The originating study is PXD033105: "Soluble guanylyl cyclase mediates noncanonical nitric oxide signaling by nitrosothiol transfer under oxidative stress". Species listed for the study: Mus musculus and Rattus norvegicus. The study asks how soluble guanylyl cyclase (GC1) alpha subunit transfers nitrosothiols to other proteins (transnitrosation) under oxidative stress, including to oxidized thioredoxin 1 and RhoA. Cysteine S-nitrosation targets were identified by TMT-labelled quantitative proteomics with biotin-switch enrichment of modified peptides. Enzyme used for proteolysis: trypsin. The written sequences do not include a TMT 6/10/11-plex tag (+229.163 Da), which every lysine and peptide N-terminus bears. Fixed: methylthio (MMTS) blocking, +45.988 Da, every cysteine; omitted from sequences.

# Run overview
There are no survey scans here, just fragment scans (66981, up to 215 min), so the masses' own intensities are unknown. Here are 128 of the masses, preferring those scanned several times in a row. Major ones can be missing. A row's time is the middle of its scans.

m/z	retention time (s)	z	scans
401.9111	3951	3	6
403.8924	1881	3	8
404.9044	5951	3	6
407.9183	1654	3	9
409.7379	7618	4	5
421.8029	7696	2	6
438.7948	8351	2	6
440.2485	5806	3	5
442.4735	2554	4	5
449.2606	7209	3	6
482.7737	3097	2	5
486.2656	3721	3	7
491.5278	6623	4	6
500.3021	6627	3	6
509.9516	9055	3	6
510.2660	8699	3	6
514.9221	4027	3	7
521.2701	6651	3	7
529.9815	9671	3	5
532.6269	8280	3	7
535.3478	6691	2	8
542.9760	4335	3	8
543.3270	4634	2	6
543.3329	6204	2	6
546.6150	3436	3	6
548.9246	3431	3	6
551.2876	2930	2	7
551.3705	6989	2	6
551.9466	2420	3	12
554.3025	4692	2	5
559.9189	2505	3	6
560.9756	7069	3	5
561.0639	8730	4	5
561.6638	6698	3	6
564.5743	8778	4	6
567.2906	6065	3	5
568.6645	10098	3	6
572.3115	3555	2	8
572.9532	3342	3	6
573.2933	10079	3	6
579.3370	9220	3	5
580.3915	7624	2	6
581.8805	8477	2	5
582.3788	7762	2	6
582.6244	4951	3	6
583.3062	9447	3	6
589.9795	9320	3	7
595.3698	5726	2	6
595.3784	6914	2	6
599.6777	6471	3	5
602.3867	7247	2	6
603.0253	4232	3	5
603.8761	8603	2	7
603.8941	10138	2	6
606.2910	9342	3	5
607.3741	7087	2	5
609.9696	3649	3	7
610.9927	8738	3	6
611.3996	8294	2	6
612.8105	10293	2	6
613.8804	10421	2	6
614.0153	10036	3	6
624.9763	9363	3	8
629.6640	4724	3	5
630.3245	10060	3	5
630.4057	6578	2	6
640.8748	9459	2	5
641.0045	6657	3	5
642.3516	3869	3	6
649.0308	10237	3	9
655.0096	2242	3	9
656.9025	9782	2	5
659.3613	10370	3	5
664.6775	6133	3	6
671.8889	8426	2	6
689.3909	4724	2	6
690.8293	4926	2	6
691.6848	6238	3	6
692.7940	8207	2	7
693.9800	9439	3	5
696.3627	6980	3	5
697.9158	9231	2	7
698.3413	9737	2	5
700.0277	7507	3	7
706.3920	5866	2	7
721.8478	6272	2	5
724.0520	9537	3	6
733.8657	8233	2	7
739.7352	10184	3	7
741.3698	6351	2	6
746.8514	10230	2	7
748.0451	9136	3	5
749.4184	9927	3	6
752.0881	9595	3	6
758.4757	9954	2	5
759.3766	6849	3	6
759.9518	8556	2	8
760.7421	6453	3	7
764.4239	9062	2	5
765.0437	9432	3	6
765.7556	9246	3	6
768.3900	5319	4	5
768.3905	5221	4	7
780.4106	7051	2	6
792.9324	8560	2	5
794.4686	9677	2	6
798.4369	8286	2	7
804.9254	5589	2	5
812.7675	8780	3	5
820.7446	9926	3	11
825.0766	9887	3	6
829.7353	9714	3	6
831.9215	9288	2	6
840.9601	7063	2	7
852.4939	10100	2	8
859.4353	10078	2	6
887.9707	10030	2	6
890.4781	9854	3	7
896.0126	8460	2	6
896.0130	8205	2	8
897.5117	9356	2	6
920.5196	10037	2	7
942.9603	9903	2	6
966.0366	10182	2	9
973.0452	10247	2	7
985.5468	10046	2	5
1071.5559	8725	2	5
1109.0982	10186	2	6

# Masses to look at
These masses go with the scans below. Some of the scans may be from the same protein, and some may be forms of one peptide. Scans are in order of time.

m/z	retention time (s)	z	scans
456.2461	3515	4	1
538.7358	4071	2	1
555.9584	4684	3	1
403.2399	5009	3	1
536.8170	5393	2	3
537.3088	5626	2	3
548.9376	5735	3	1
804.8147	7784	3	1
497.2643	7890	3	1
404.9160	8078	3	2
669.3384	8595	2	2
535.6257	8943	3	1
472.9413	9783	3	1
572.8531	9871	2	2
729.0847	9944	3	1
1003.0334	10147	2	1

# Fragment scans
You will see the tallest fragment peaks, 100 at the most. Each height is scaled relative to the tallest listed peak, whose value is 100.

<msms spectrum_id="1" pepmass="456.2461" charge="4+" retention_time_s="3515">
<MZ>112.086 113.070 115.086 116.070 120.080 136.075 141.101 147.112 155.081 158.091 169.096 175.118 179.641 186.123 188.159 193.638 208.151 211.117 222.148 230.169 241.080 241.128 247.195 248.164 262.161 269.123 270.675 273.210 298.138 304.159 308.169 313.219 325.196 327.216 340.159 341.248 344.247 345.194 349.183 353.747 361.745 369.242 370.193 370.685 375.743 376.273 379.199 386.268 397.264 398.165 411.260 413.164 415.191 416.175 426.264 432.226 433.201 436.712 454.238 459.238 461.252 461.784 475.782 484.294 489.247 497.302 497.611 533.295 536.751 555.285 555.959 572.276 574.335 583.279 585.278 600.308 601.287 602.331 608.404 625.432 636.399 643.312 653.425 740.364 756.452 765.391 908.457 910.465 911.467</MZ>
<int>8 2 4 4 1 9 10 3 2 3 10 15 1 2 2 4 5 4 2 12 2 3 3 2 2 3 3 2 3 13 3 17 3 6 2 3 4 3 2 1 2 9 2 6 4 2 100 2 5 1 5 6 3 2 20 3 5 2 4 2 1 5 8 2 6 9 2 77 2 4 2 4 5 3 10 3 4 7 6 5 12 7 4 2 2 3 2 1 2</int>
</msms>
Assigned peaks: {"175.118": "y1 +R", "304.159": "y2 +E", "433.201": "y3 +E", "379.199": "y6++ +PAR", "436.712": "y7++ +D", "536.751": "y9++ +AE", "585.278": "y10++ +P", "386.268": "b1 +R", "193.638": "b1++", "222.148": "b2++ +G", "270.675": "b3++ +P", "653.425": "b4 +L", "327.216": "b4++", "375.743": "b5++ +P", "411.260": "b6++ +A", "475.782": "b7++ +E", "533.295": "b8++ +D", "158.091": "y1-NH3", "415.191": "y3-H2O", "416.175": "y3-NH3", "572.276": "y4-NH3", "643.312": "y5-NH3", "740.364": "y6-NH3", "370.193": "y6-H2O++", "370.685": "y6-NH3++", "426.264": "b2-NH3", "262.161": "b3-NH3++", "636.399": "b4-NH3", "625.432": "a4", "141.101": "int PA-CO", "155.081": "int GP", "169.096": "int PA", "298.138": "int PAE", "325.196": "int PAR", "413.164": "int PAED", "454.238": "int PARE", "583.279": "int PAREE", "112.086": "imm R-NH3", "230.169": "whole tag"}
Interpretation: RGPLPAEDPAREER
Confidence in the match: almost certain
Source protein: Plectin (Plec, P30427, Rattus norvegicus)

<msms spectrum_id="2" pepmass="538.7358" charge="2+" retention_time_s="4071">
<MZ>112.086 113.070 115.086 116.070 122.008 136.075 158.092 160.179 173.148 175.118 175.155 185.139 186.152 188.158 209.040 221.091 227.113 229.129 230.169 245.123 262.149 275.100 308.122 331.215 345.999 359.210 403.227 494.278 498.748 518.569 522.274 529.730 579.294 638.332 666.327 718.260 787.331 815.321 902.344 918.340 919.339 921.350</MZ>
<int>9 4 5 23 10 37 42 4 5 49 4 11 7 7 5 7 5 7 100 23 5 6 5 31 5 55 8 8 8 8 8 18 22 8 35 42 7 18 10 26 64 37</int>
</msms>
Assigned peaks: {"175.118": "y1 +R", "262.149": "y2 +S", "718.260": "y6", "359.210": "b1 +E", "522.274": "b2 +Y", "579.294": "b3 +G", "666.327": "b4 +S", "815.321": "b5 +C", "902.344": "b6 +S", "158.092": "y1-NH3", "245.123": "y2-NH3", "331.215": "a1", "494.278": "a2", "638.332": "a4", "787.331": "a5", "529.730": "precursor-H2O++", "221.091": "int YG", "308.122": "int YGS", "112.086": "imm R-NH3", "136.075": "imm Y", "230.169": "whole tag"}
Interpretation: EYGSCSR
Confidence in the match: almost certain
Source protein: Plectin (Plec, P30427, Rattus norvegicus)

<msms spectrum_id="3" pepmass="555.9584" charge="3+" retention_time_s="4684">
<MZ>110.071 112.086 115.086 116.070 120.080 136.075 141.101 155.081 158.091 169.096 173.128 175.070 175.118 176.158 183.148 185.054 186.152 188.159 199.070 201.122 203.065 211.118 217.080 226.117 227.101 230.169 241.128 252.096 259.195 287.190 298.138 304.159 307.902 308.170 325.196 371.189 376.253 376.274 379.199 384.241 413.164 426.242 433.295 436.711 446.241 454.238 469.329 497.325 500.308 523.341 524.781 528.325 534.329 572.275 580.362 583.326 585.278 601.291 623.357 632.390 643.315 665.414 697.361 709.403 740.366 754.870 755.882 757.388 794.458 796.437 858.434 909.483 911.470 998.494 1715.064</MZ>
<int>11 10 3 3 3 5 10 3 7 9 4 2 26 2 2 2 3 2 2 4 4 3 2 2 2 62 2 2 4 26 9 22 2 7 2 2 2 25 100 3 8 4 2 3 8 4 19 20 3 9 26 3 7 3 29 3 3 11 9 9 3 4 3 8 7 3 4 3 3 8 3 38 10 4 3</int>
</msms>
Relative to scan 1, this peptide measures about 156.10 Da lighter. The peaks in common include scan 1's y1, y2, y6++, y7++ and y10++. Shifted by that mass: scan 1's b4 to 497.325 (b3 here).
Assigned peaks: {"175.118": "y1 +R", "304.159": "y2 +E", "757.388": "y6", "379.199": "y6++", "436.711": "y7++ +D", "585.278": "y10++ +PAE", "287.190": "b1 +G", "384.241": "b2 +P", "497.325": "b3 +L", "665.414": "b5 +PA", "794.458": "b6 +E", "909.483": "b7 +D", "158.091": "y1-NH3", "572.275": "y4-NH3", "643.315": "y5-NH3", "740.366": "y6-NH3", "259.195": "a1", "469.329": "a3", "141.101": "int PA-CO", "169.096": "int PA", "298.138": "int PAE", "325.196": "int PAR", "413.164": "int PAED", "454.238": "int PARE", "112.086": "imm R-NH3", "230.169": "whole tag"}
Interpretation: GPLPAEDPAREER
Confidence in the match: almost certain
Source protein: Plectin (Plec, P30427, Rattus norvegicus)

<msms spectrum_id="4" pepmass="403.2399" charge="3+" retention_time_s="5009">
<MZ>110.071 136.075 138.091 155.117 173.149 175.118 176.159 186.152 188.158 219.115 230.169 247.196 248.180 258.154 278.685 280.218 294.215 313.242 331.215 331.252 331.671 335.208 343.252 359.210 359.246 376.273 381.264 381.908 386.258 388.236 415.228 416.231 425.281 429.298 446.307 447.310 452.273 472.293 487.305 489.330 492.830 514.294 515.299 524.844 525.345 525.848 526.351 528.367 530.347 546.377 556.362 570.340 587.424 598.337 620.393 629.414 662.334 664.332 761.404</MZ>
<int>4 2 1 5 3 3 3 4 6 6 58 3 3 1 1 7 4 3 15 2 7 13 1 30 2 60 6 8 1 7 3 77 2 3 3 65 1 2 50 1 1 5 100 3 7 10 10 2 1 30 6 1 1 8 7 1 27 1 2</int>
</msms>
Assigned peaks: {"376.273": "y1 +K", "447.310": "y2 +A", "546.377": "y3 +V", "359.210": "b1 +E", "416.231": "b2 +G", "515.299": "b3 +V", "662.334": "b4 +M(+15.99)", "761.404": "b5 +V", "359.246": "y1-NH3", "429.298": "y2-H2O", "528.367": "y3-H2O", "629.414": "y4-CH4SO", "598.337": "b4-CH4SO", "331.215": "a1", "388.236": "a2", "487.305": "a3", "381.908": "precursor-CH4SO+++", "230.169": "whole tag"}
Interpretation: EGVM(+15.99)VAK
Confidence in the match: almost certain
Source protein: Plectin (Plec, P30427, Rattus norvegicus) (or a close relative)

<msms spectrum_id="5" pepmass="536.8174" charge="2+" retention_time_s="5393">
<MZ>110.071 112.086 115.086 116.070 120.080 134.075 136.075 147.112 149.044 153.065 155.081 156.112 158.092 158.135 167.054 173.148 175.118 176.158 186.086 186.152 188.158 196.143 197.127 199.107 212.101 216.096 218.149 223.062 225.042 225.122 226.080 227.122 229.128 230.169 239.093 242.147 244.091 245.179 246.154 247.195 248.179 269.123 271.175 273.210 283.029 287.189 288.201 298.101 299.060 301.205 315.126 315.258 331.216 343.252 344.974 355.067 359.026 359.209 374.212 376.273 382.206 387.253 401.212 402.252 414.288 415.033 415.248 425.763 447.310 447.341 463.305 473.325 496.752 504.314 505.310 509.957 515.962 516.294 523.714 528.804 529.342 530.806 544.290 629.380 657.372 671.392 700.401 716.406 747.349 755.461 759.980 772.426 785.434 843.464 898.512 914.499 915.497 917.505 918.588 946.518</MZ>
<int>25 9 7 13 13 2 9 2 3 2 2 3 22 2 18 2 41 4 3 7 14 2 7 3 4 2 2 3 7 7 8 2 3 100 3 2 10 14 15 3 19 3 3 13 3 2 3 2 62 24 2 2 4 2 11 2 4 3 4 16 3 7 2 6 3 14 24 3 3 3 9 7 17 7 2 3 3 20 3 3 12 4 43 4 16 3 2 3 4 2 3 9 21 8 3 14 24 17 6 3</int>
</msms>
Assigned peaks: {"175.118": "y1 +R", "288.201": "y2 +L", "529.342": "y4 +LQ", "772.426": "y6 +NE", "301.205": "b1 +A", "415.248": "b2 +N", "544.290": "b3 +E", "657.372": "b4 +L", "785.434": "b5 +Q", "898.512": "b6 +L", "158.092": "y1-NH3", "271.175": "y2-NH3", "273.210": "a1", "387.253": "a2", "516.294": "a3", "629.380": "a4", "112.086": "imm R-NH3", "230.169": "whole tag"}
Interpretation: ANELQLR
Confidence in the match: about even
Source protein: Plectin (Plec, P30427, Rattus norvegicus), if the peptide is right

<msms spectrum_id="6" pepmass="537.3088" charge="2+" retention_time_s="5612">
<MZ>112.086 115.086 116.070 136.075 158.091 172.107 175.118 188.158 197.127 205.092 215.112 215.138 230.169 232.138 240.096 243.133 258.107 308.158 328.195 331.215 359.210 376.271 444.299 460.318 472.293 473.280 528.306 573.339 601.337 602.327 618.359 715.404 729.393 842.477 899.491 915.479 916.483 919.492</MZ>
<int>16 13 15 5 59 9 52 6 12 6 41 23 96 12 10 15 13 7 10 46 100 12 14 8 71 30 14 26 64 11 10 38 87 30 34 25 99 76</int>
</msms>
Assigned peaks: {"175.118": "y1 +R", "232.138": "y2 +G", "473.280": "y4 +QL", "602.327": "y5 +E", "715.404": "y6 +L", "359.210": "b1 +E", "472.293": "b2 +L", "601.337": "b3 +E", "729.393": "b4 +Q", "842.477": "b5 +L", "899.491": "b6 +G", "158.091": "y1-NH3", "215.112": "y2-NH3", "328.195": "y3-NH3", "331.215": "a1", "444.299": "a2", "573.339": "a3", "528.306": "precursor-H2O++", "215.138": "int LE-CO", "240.096": "int EQ-H2O", "243.133": "int LE", "258.107": "int EQ", "112.086": "imm R-NH3", "230.169": "whole tag"}
Interpretation: ELEQLGR
Confidence in the match: almost certain
Source protein: Plectin (Plec, P30427, Rattus norvegicus)

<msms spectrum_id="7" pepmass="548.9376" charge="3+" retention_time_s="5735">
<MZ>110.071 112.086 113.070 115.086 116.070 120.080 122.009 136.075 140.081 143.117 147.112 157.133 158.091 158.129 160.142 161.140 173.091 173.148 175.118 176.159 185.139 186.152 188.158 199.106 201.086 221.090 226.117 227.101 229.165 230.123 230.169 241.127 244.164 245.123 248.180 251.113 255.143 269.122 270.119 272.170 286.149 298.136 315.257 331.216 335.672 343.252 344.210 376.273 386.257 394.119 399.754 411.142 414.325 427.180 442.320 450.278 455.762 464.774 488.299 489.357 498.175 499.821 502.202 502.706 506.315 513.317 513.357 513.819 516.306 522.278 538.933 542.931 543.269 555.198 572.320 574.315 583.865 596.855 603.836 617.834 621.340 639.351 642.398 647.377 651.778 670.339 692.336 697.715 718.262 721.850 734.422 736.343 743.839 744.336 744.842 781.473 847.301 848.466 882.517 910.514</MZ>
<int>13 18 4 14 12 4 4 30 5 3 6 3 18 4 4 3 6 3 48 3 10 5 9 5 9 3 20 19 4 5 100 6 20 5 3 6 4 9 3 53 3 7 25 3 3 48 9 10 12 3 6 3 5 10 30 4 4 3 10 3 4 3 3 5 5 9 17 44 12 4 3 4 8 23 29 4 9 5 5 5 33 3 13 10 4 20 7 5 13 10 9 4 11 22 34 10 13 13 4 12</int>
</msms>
Assigned peaks: {"175.118": "y1 +R", "411.142": "y3 +CS", "498.175": "y4 +S", "555.198": "y5 +G", "718.262": "y6 +Y", "847.301": "y7 +E", "502.202": "y8++ +R", "651.778": "y11++ +VAE", "343.252": "b1 +L", "442.320": "b2 +V", "513.357": "b3 +A", "642.398": "b4 +E", "399.754": "b5++ +R", "574.315": "b8++ +EYG", "617.834": "b9++ +S", "692.336": "b10++ +C", "158.091": "y1-NH3", "245.123": "y2-NH3", "394.119": "y3-NH3", "781.473": "b5-NH3", "910.514": "b6-NH3", "455.762": "b6-NH3++", "315.257": "a1", "414.325": "a2", "542.931": "precursor-H2O+++", "112.086": "imm R-NH3", "136.075": "imm Y", "230.169": "whole tag"}
Interpretation: LVAEREYGSCSR
Confidence in the match: almost certain
Source protein: Plectin (Plec, P30427, Rattus norvegicus)

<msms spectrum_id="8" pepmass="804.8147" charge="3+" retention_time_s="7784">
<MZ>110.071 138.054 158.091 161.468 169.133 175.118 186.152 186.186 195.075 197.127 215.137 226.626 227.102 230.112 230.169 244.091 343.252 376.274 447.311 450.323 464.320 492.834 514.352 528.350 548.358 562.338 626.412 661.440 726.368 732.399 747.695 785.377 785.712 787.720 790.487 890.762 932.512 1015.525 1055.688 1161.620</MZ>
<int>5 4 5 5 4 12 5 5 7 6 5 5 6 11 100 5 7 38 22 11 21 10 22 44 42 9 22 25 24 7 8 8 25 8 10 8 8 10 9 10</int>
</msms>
Assigned peaks: {"175.118": "y1 +R", "732.399": "y6", "932.512": "y8 +VT", "1161.620": "y10 +TQ", "343.252": "b1 +L", "464.320": "b5++", "492.834": "b6++ +G", "1055.688": "b7 +A", "528.350": "b7++", "626.412": "b9++ +PV", "790.487": "b12++ +TQV", "158.091": "y1-NH3", "230.169": "whole tag"}
Interpretation: LKAGVGAPVTQVTLQSTQR
Confidence in the match: almost certain
Source protein: Plectin (Plec, P30427, Rattus norvegicus)

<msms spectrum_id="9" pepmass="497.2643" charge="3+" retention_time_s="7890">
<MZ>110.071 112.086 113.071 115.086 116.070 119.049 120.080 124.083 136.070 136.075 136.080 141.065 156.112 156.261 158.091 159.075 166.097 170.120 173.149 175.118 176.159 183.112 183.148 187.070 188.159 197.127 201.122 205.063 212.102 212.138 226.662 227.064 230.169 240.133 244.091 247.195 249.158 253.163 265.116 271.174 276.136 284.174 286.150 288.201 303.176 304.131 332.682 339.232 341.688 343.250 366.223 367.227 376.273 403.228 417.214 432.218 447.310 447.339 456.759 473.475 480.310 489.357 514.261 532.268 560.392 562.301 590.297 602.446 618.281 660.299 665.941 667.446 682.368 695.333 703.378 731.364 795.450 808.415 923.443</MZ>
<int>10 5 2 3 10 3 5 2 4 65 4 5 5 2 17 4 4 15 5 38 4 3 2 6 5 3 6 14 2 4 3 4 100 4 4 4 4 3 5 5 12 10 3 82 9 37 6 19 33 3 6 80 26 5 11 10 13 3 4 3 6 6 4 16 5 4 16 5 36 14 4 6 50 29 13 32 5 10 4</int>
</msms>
Assigned peaks: {"175.118": "y1 +R", "288.201": "y2 +L", "403.228": "y3 +D", "532.268": "y4 +E", "695.333": "y5 +Y", "808.415": "y6 +L", "923.443": "y7 +D", "367.227": "b1 +H", "480.310": "b2 +I", "284.174": "b3++ +S", "682.368": "b4 +D", "341.688": "b4++", "795.450": "b5 +L", "158.091": "y1-NH3", "271.174": "y2-NH3", "514.261": "y4-H2O", "332.682": "b4-H2O++", "339.232": "a1", "183.112": "int IS-H2O", "201.122": "int IS", "110.071": "imm H", "112.086": "imm R-NH3", "136.075": "imm Y", "230.169": "whole tag"}
Interpretation: HISDLYEDLR
Confidence in the match: almost certain
Source protein: Plectin (Plec, P30427, Rattus norvegicus)

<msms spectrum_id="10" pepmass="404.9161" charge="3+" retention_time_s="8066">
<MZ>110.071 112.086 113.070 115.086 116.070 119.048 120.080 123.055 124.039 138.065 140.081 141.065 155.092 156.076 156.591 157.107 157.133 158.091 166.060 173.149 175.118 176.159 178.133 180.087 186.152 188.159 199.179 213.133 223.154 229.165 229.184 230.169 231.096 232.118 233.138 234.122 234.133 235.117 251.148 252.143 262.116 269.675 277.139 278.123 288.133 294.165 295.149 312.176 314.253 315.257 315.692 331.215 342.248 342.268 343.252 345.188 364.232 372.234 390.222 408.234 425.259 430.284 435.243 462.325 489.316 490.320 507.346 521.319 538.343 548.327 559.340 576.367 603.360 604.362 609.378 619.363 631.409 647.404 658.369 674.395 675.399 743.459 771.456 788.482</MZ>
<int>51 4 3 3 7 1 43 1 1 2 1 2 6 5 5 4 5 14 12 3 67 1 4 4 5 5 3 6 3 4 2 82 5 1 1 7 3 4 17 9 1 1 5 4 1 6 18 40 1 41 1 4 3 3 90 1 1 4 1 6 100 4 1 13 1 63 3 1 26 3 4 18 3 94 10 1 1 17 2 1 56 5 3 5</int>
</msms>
Assigned peaks: {"175.118": "y1 +R", "312.176": "y2 +H", "156.591": "y2++", "425.259": "y3 +I", "213.133": "y3++", "538.343": "y4 +I", "269.675": "y4++", "609.378": "y5 +A", "343.252": "b1 +L", "490.320": "b2 +F", "604.362": "b3 +N", "675.399": "b4 +A", "788.482": "b5 +I", "157.107": "y1-H2O", "158.091": "y1-NH3", "294.165": "y2-H2O", "295.149": "y2-NH3", "408.234": "y3-NH3", "521.319": "y4-NH3", "658.369": "b4-NH3", "771.456": "b5-NH3", "315.257": "a1", "462.325": "a2", "576.367": "a3", "647.404": "a4", "223.154": "int IH-CO", "234.122": "int FN-CO", "251.148": "int IH", "262.116": "int FN", "364.232": "int IIH", "110.071": "imm H", "112.086": "imm R-NH3", "120.080": "imm F", "230.169": "whole tag"}
Interpretation: LFNAIIHR
Confidence in the match: almost certain
Source protein: Plectin (Plec, P30427, Rattus norvegicus)

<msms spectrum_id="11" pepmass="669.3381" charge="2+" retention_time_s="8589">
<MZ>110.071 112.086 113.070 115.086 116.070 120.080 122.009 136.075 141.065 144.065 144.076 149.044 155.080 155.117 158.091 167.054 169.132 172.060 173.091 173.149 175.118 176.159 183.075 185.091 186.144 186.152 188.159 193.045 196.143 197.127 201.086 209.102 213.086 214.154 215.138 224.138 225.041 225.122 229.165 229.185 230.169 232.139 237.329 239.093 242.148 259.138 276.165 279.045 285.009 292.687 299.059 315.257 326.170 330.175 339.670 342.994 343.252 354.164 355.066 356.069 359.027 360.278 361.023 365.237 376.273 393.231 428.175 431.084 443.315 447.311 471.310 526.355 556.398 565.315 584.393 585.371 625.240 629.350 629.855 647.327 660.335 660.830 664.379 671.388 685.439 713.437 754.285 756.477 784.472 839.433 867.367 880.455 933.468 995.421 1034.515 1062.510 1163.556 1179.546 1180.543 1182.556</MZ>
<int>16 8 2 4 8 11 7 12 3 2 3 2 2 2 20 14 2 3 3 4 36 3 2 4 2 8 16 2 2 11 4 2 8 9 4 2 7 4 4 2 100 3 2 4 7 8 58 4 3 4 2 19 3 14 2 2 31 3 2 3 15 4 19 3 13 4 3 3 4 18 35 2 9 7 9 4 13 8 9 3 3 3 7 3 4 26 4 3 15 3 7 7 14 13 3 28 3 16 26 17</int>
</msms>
Assigned peaks: {"175.118": "y1 +R", "276.165": "y2 +T", "625.240": "y5 +ACE", "754.285": "y6 +E", "867.367": "y7 +L", "995.421": "y8 +Q", "343.252": "b1 +L", "471.310": "b2 +Q", "584.393": "b3 +L", "713.437": "b4 +E", "784.472": "b5 +A", "933.468": "b6 +C", "1062.510": "b7 +E", "1163.556": "b8 +T", "158.091": "y1-NH3", "259.138": "y2-NH3", "315.257": "a1", "443.315": "a2", "556.398": "a3", "685.439": "a4", "756.477": "a5", "1034.515": "a7", "660.335": "precursor-H2O++", "660.830": "precursor-NH3++", "112.086": "imm R-NH3", "230.169": "whole tag"}
Interpretation: LQLEACETR
Confidence in the match: almost certain
Source protein: Plectin (Plec, P30427, Rattus norvegicus)

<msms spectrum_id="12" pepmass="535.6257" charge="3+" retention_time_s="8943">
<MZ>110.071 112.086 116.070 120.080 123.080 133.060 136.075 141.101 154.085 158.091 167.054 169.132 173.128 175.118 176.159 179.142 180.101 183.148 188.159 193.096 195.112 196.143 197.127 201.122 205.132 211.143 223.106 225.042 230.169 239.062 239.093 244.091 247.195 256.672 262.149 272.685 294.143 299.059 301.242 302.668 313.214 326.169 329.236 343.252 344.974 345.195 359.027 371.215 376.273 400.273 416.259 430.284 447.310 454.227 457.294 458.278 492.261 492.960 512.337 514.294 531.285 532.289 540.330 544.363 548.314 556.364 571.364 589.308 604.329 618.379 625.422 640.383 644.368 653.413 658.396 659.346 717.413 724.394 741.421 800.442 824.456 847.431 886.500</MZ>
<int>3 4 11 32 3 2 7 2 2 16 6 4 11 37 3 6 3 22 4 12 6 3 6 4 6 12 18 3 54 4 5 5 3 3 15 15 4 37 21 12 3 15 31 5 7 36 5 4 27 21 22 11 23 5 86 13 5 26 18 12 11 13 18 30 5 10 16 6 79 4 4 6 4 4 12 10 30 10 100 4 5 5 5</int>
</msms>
Assigned peaks: {"175.118": "y1 +R", "416.259": "y3 +QL", "531.285": "y4 +D", "644.368": "y5 +L", "741.421": "y6 +P", "371.215": "y6++", "329.236": "b1 +V", "400.273": "b2 +A", "457.294": "b3 +G", "604.329": "b4 +M(+15.99)", "717.413": "b5 +L", "158.091": "y1-NH3", "724.394": "y6-NH3", "824.456": "y7-CH4SO", "540.330": "b4-CH4SO", "653.413": "b5-CH4SO", "301.242": "a1", "514.294": "precursor-CH4SO+++", "326.169": "int PLD", "454.227": "int PLDQ", "112.086": "imm R-NH3", "230.169": "whole tag"}
Interpretation: VAGM(+15.99)LM(+15.99)PLDQLR
Confidence in the match: almost certain
Source protein: Plectin (Plec, P30427, Rattus norvegicus)

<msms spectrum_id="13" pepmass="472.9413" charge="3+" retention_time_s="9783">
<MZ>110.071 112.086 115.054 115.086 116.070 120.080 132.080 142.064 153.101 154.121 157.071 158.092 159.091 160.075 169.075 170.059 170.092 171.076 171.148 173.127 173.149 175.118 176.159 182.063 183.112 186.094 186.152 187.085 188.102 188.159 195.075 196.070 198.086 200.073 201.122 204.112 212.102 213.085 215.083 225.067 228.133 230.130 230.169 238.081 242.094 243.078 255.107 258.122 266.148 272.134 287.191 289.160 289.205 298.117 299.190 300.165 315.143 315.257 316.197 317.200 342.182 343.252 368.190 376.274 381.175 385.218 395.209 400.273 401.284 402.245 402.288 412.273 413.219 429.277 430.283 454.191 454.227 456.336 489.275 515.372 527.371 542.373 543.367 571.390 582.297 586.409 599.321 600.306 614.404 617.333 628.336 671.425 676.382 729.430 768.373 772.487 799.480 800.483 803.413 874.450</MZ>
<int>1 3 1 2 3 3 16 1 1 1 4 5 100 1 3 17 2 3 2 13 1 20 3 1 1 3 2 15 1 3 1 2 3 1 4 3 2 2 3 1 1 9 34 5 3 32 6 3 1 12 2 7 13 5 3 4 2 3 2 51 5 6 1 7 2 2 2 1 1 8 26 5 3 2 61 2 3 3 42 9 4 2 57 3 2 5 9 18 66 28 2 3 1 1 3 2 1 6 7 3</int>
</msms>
Assigned peaks: {"175.118": "y1 +R", "289.160": "y2 +N", "402.245": "y3 +L", "489.275": "y4 +S", "617.333": "y5 +Q", "803.413": "y6 +W", "874.450": "y7 +A", "317.200": "b1 +S", "430.283": "b2 +L", "543.367": "b3 +L", "614.404": "b4 +A", "800.483": "b5 +W", "158.092": "y1-NH3", "272.134": "y2-NH3", "385.218": "y3-NH3", "599.321": "y5-H2O", "600.306": "y5-NH3", "300.165": "y5-H2O++", "412.273": "b2-H2O", "289.205": "a1", "402.288": "a2", "515.372": "a3", "586.409": "a4", "772.487": "a5", "173.127": "int SL-CO", "183.112": "int SL-H2O", "201.122": "int SL", "228.133": "int LN", "258.122": "int AW", "315.143": "int WQ", "112.086": "imm R-NH3", "159.091": "imm W", "230.169": "whole tag"}
Interpretation: SLLAWQSLNR
Confidence in the match: almost certain
Source protein: Plectin (Plec, P30427, Rattus norvegicus)

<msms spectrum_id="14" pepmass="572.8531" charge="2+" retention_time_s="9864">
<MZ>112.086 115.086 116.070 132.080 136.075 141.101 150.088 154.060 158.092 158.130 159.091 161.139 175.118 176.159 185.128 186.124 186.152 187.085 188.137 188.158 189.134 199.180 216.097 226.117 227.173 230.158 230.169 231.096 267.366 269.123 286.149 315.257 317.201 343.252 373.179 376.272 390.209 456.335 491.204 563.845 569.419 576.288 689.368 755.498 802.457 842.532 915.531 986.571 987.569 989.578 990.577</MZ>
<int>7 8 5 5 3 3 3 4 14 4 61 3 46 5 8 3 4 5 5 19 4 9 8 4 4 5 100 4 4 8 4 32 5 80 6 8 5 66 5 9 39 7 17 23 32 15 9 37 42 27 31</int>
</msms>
Assigned peaks: {"175.118": "y1 +R", "390.209": "y3 +SQ", "576.288": "y4 +W", "689.368": "y5 +L", "802.457": "y6 +L", "343.252": "b1 +L", "456.335": "b2 +L", "569.419": "b3 +L", "755.498": "b4 +W", "842.532": "b5 +S", "158.092": "y1-NH3", "286.149": "y2-NH3", "373.179": "y3-NH3", "315.257": "a1", "563.845": "precursor-H2O++", "199.180": "int LL-CO", "216.097": "int SQ", "227.173": "int LL", "112.086": "imm R-NH3", "159.091": "imm W", "230.169": "whole tag"}
Interpretation: LLLWSQR
Confidence in the match: almost certain
Source protein: Plectin (Plec, P30427, Rattus norvegicus)

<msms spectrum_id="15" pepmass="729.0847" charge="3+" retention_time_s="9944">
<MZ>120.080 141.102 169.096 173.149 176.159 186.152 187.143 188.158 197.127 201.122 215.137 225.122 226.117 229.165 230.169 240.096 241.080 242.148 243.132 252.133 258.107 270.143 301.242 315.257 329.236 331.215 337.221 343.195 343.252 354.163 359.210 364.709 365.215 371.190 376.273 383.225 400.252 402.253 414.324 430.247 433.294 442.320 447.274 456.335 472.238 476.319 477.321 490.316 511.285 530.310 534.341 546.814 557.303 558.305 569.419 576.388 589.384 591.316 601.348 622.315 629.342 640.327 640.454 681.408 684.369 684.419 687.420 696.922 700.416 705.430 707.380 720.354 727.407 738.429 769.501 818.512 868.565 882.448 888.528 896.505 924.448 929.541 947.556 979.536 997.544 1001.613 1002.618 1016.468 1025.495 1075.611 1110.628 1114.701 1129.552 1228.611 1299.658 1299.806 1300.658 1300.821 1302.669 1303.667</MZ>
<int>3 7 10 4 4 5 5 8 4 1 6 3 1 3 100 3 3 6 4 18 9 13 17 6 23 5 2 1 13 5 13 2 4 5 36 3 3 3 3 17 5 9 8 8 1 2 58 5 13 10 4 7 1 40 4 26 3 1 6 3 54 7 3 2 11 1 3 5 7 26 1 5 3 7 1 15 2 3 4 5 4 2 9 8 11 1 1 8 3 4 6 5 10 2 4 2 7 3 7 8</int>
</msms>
Assigned peaks: {"376.273": "y1 +K", "477.321": "y2 +T", "576.388": "y3 +V", "705.430": "y4 +E", "818.512": "y5 +L", "947.556": "y6 +E", "1075.611": "y7 +Q", "359.210": "b1 +E", "430.247": "b2 +A", "558.305": "b3 +Q", "629.342": "b4 +A", "896.505": "b7 +VPA", "997.544": "b8 +T", "1110.628": "b9 +L", "687.420": "y4-H2O", "929.541": "y6-H2O", "979.536": "b8-H2O", "331.215": "a1", "402.253": "a2", "530.310": "a3", "601.348": "a4", "141.102": "int PA-CO", "169.096": "int PA", "187.143": "int TL-CO", "197.127": "int VP", "201.122": "int VT", "215.137": "int TL", "225.122": "int EL-H2O", "240.096": "int QE-H2O", "242.148": "int LQ", "243.132": "int EL", "252.133": "int PAT-H2O", "258.107": "int QE", "270.143": "int PAT", "343.195": "int TLQ", "371.190": "int LQE", "383.225": "int PATL", "472.238": "int TLQE", "511.285": "int PATLQ", "640.327": "int PATLQE", "230.169": "whole tag"}
Interpretation: EAQAVPATLQELEVTK
Confidence in the match: almost certain
Source protein: Plectin (Plec, P30427, Rattus norvegicus)
Looks chimeric with: IIIAEVVNK, 2+, precursor 728.98. Ions: b2 456.335, y2 490.316, b3 569.419, y3 589.384, b4 640.454, b5 769.501, b6 868.565, y6 888.528, y7 1001.613, y8 1114.701

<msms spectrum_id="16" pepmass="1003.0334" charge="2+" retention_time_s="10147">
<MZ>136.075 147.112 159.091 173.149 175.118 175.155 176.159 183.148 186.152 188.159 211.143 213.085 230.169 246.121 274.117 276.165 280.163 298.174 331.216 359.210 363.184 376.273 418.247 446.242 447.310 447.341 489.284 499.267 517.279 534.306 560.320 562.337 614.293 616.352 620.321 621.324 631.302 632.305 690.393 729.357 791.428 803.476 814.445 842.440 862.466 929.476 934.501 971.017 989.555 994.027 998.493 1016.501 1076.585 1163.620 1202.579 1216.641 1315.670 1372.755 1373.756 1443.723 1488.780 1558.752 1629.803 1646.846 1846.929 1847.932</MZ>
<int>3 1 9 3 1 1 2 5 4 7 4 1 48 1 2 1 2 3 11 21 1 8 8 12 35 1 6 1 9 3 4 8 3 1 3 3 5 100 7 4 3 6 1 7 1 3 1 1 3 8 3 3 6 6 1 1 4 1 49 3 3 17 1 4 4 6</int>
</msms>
Assigned peaks: {"376.273": "y1 +K", "447.310": "y2 +A", "562.337": "y3 +D", "690.393": "y4 +Q", "803.476": "y5 +L", "989.555": "y6 +W", "1076.585": "y7 +S", "1163.620": "y8 +S", "1373.756": "y10 +PL", "1488.780": "y11 +D", "1646.846": "y13 +SA", "359.210": "b1 +E", "446.242": "b2 +S", "517.279": "b3 +A", "632.305": "b4 +D", "729.357": "b5 +P", "842.440": "b6 +L", "929.476": "b7 +S", "1016.501": "b8 +S", "1202.579": "b9 +W", "1315.670": "b10 +L", "1443.723": "b11 +Q", "1558.752": "b12 +D", "499.267": "b3-H2O", "614.293": "b4-H2O", "998.493": "b8-H2O", "331.216": "a1", "418.247": "a2", "489.284": "a3", "814.445": "a6", "994.027": "precursor-H2O++", "183.148": "int PL-CO", "211.143": "int PL", "213.085": "int DP", "246.121": "int SW-CO", "274.117": "int SW", "280.163": "int PLS-H2O", "298.174": "int PLS", "159.091": "imm W", "230.169": "whole tag"}
Interpretation: ESADPLSSWLQDAK
Confidence in the match: almost certain
Source protein: Plectin (Plec, P30427, Rattus norvegicus)

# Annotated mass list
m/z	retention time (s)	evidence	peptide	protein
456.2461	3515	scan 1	RGPLPAEDPAREER	Plec
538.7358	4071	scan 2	EYGSCSR	Plec
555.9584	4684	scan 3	GPLPAEDPAREER	Plec
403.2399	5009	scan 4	EGVM(+15.99)VAK	Plec (or a close relative)
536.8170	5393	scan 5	ANELQLR (uncertain)	Plec, if the peptide is right
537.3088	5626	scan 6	ELEQLGR	Plec
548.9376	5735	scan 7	LVAEREYGSCSR	Plec
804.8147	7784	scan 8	LKAGVGAPVTQVTLQSTQR	Plec
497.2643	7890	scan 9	HISDLYEDLR	Plec
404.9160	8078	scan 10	LFNAIIHR	Plec
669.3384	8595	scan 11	LQLEACETR	Plec
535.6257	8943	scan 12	VAGM(+15.99)LM(+15.99)PLDQLR	Plec
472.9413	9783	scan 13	SLLAWQSLNR	Plec
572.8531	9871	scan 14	LLLWSQR	Plec
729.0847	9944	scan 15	EAQAVPATLQELEVTK	Plec
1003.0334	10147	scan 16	ESADPLSSWLQDAK	Plec

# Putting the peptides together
- Scans 1, 2, 3, 4, 6, 7, 8, 9, 10, 11, 12, 13, 14, 15 and 16: 15 peptides of Plectin (Plec, P30427, Rattus norvegicus). These scans cover residues 2-13, 22-28, 130-143, 205-214, 307-313, 335-342, 635-653, 1032-1041, 1092-1103, 1134-1142, 1254-1269, 1341-1347 and 1354-1367 of its 4687 residues. 1 of the peptides could also come from a close relative. Scan 5 may belong here too.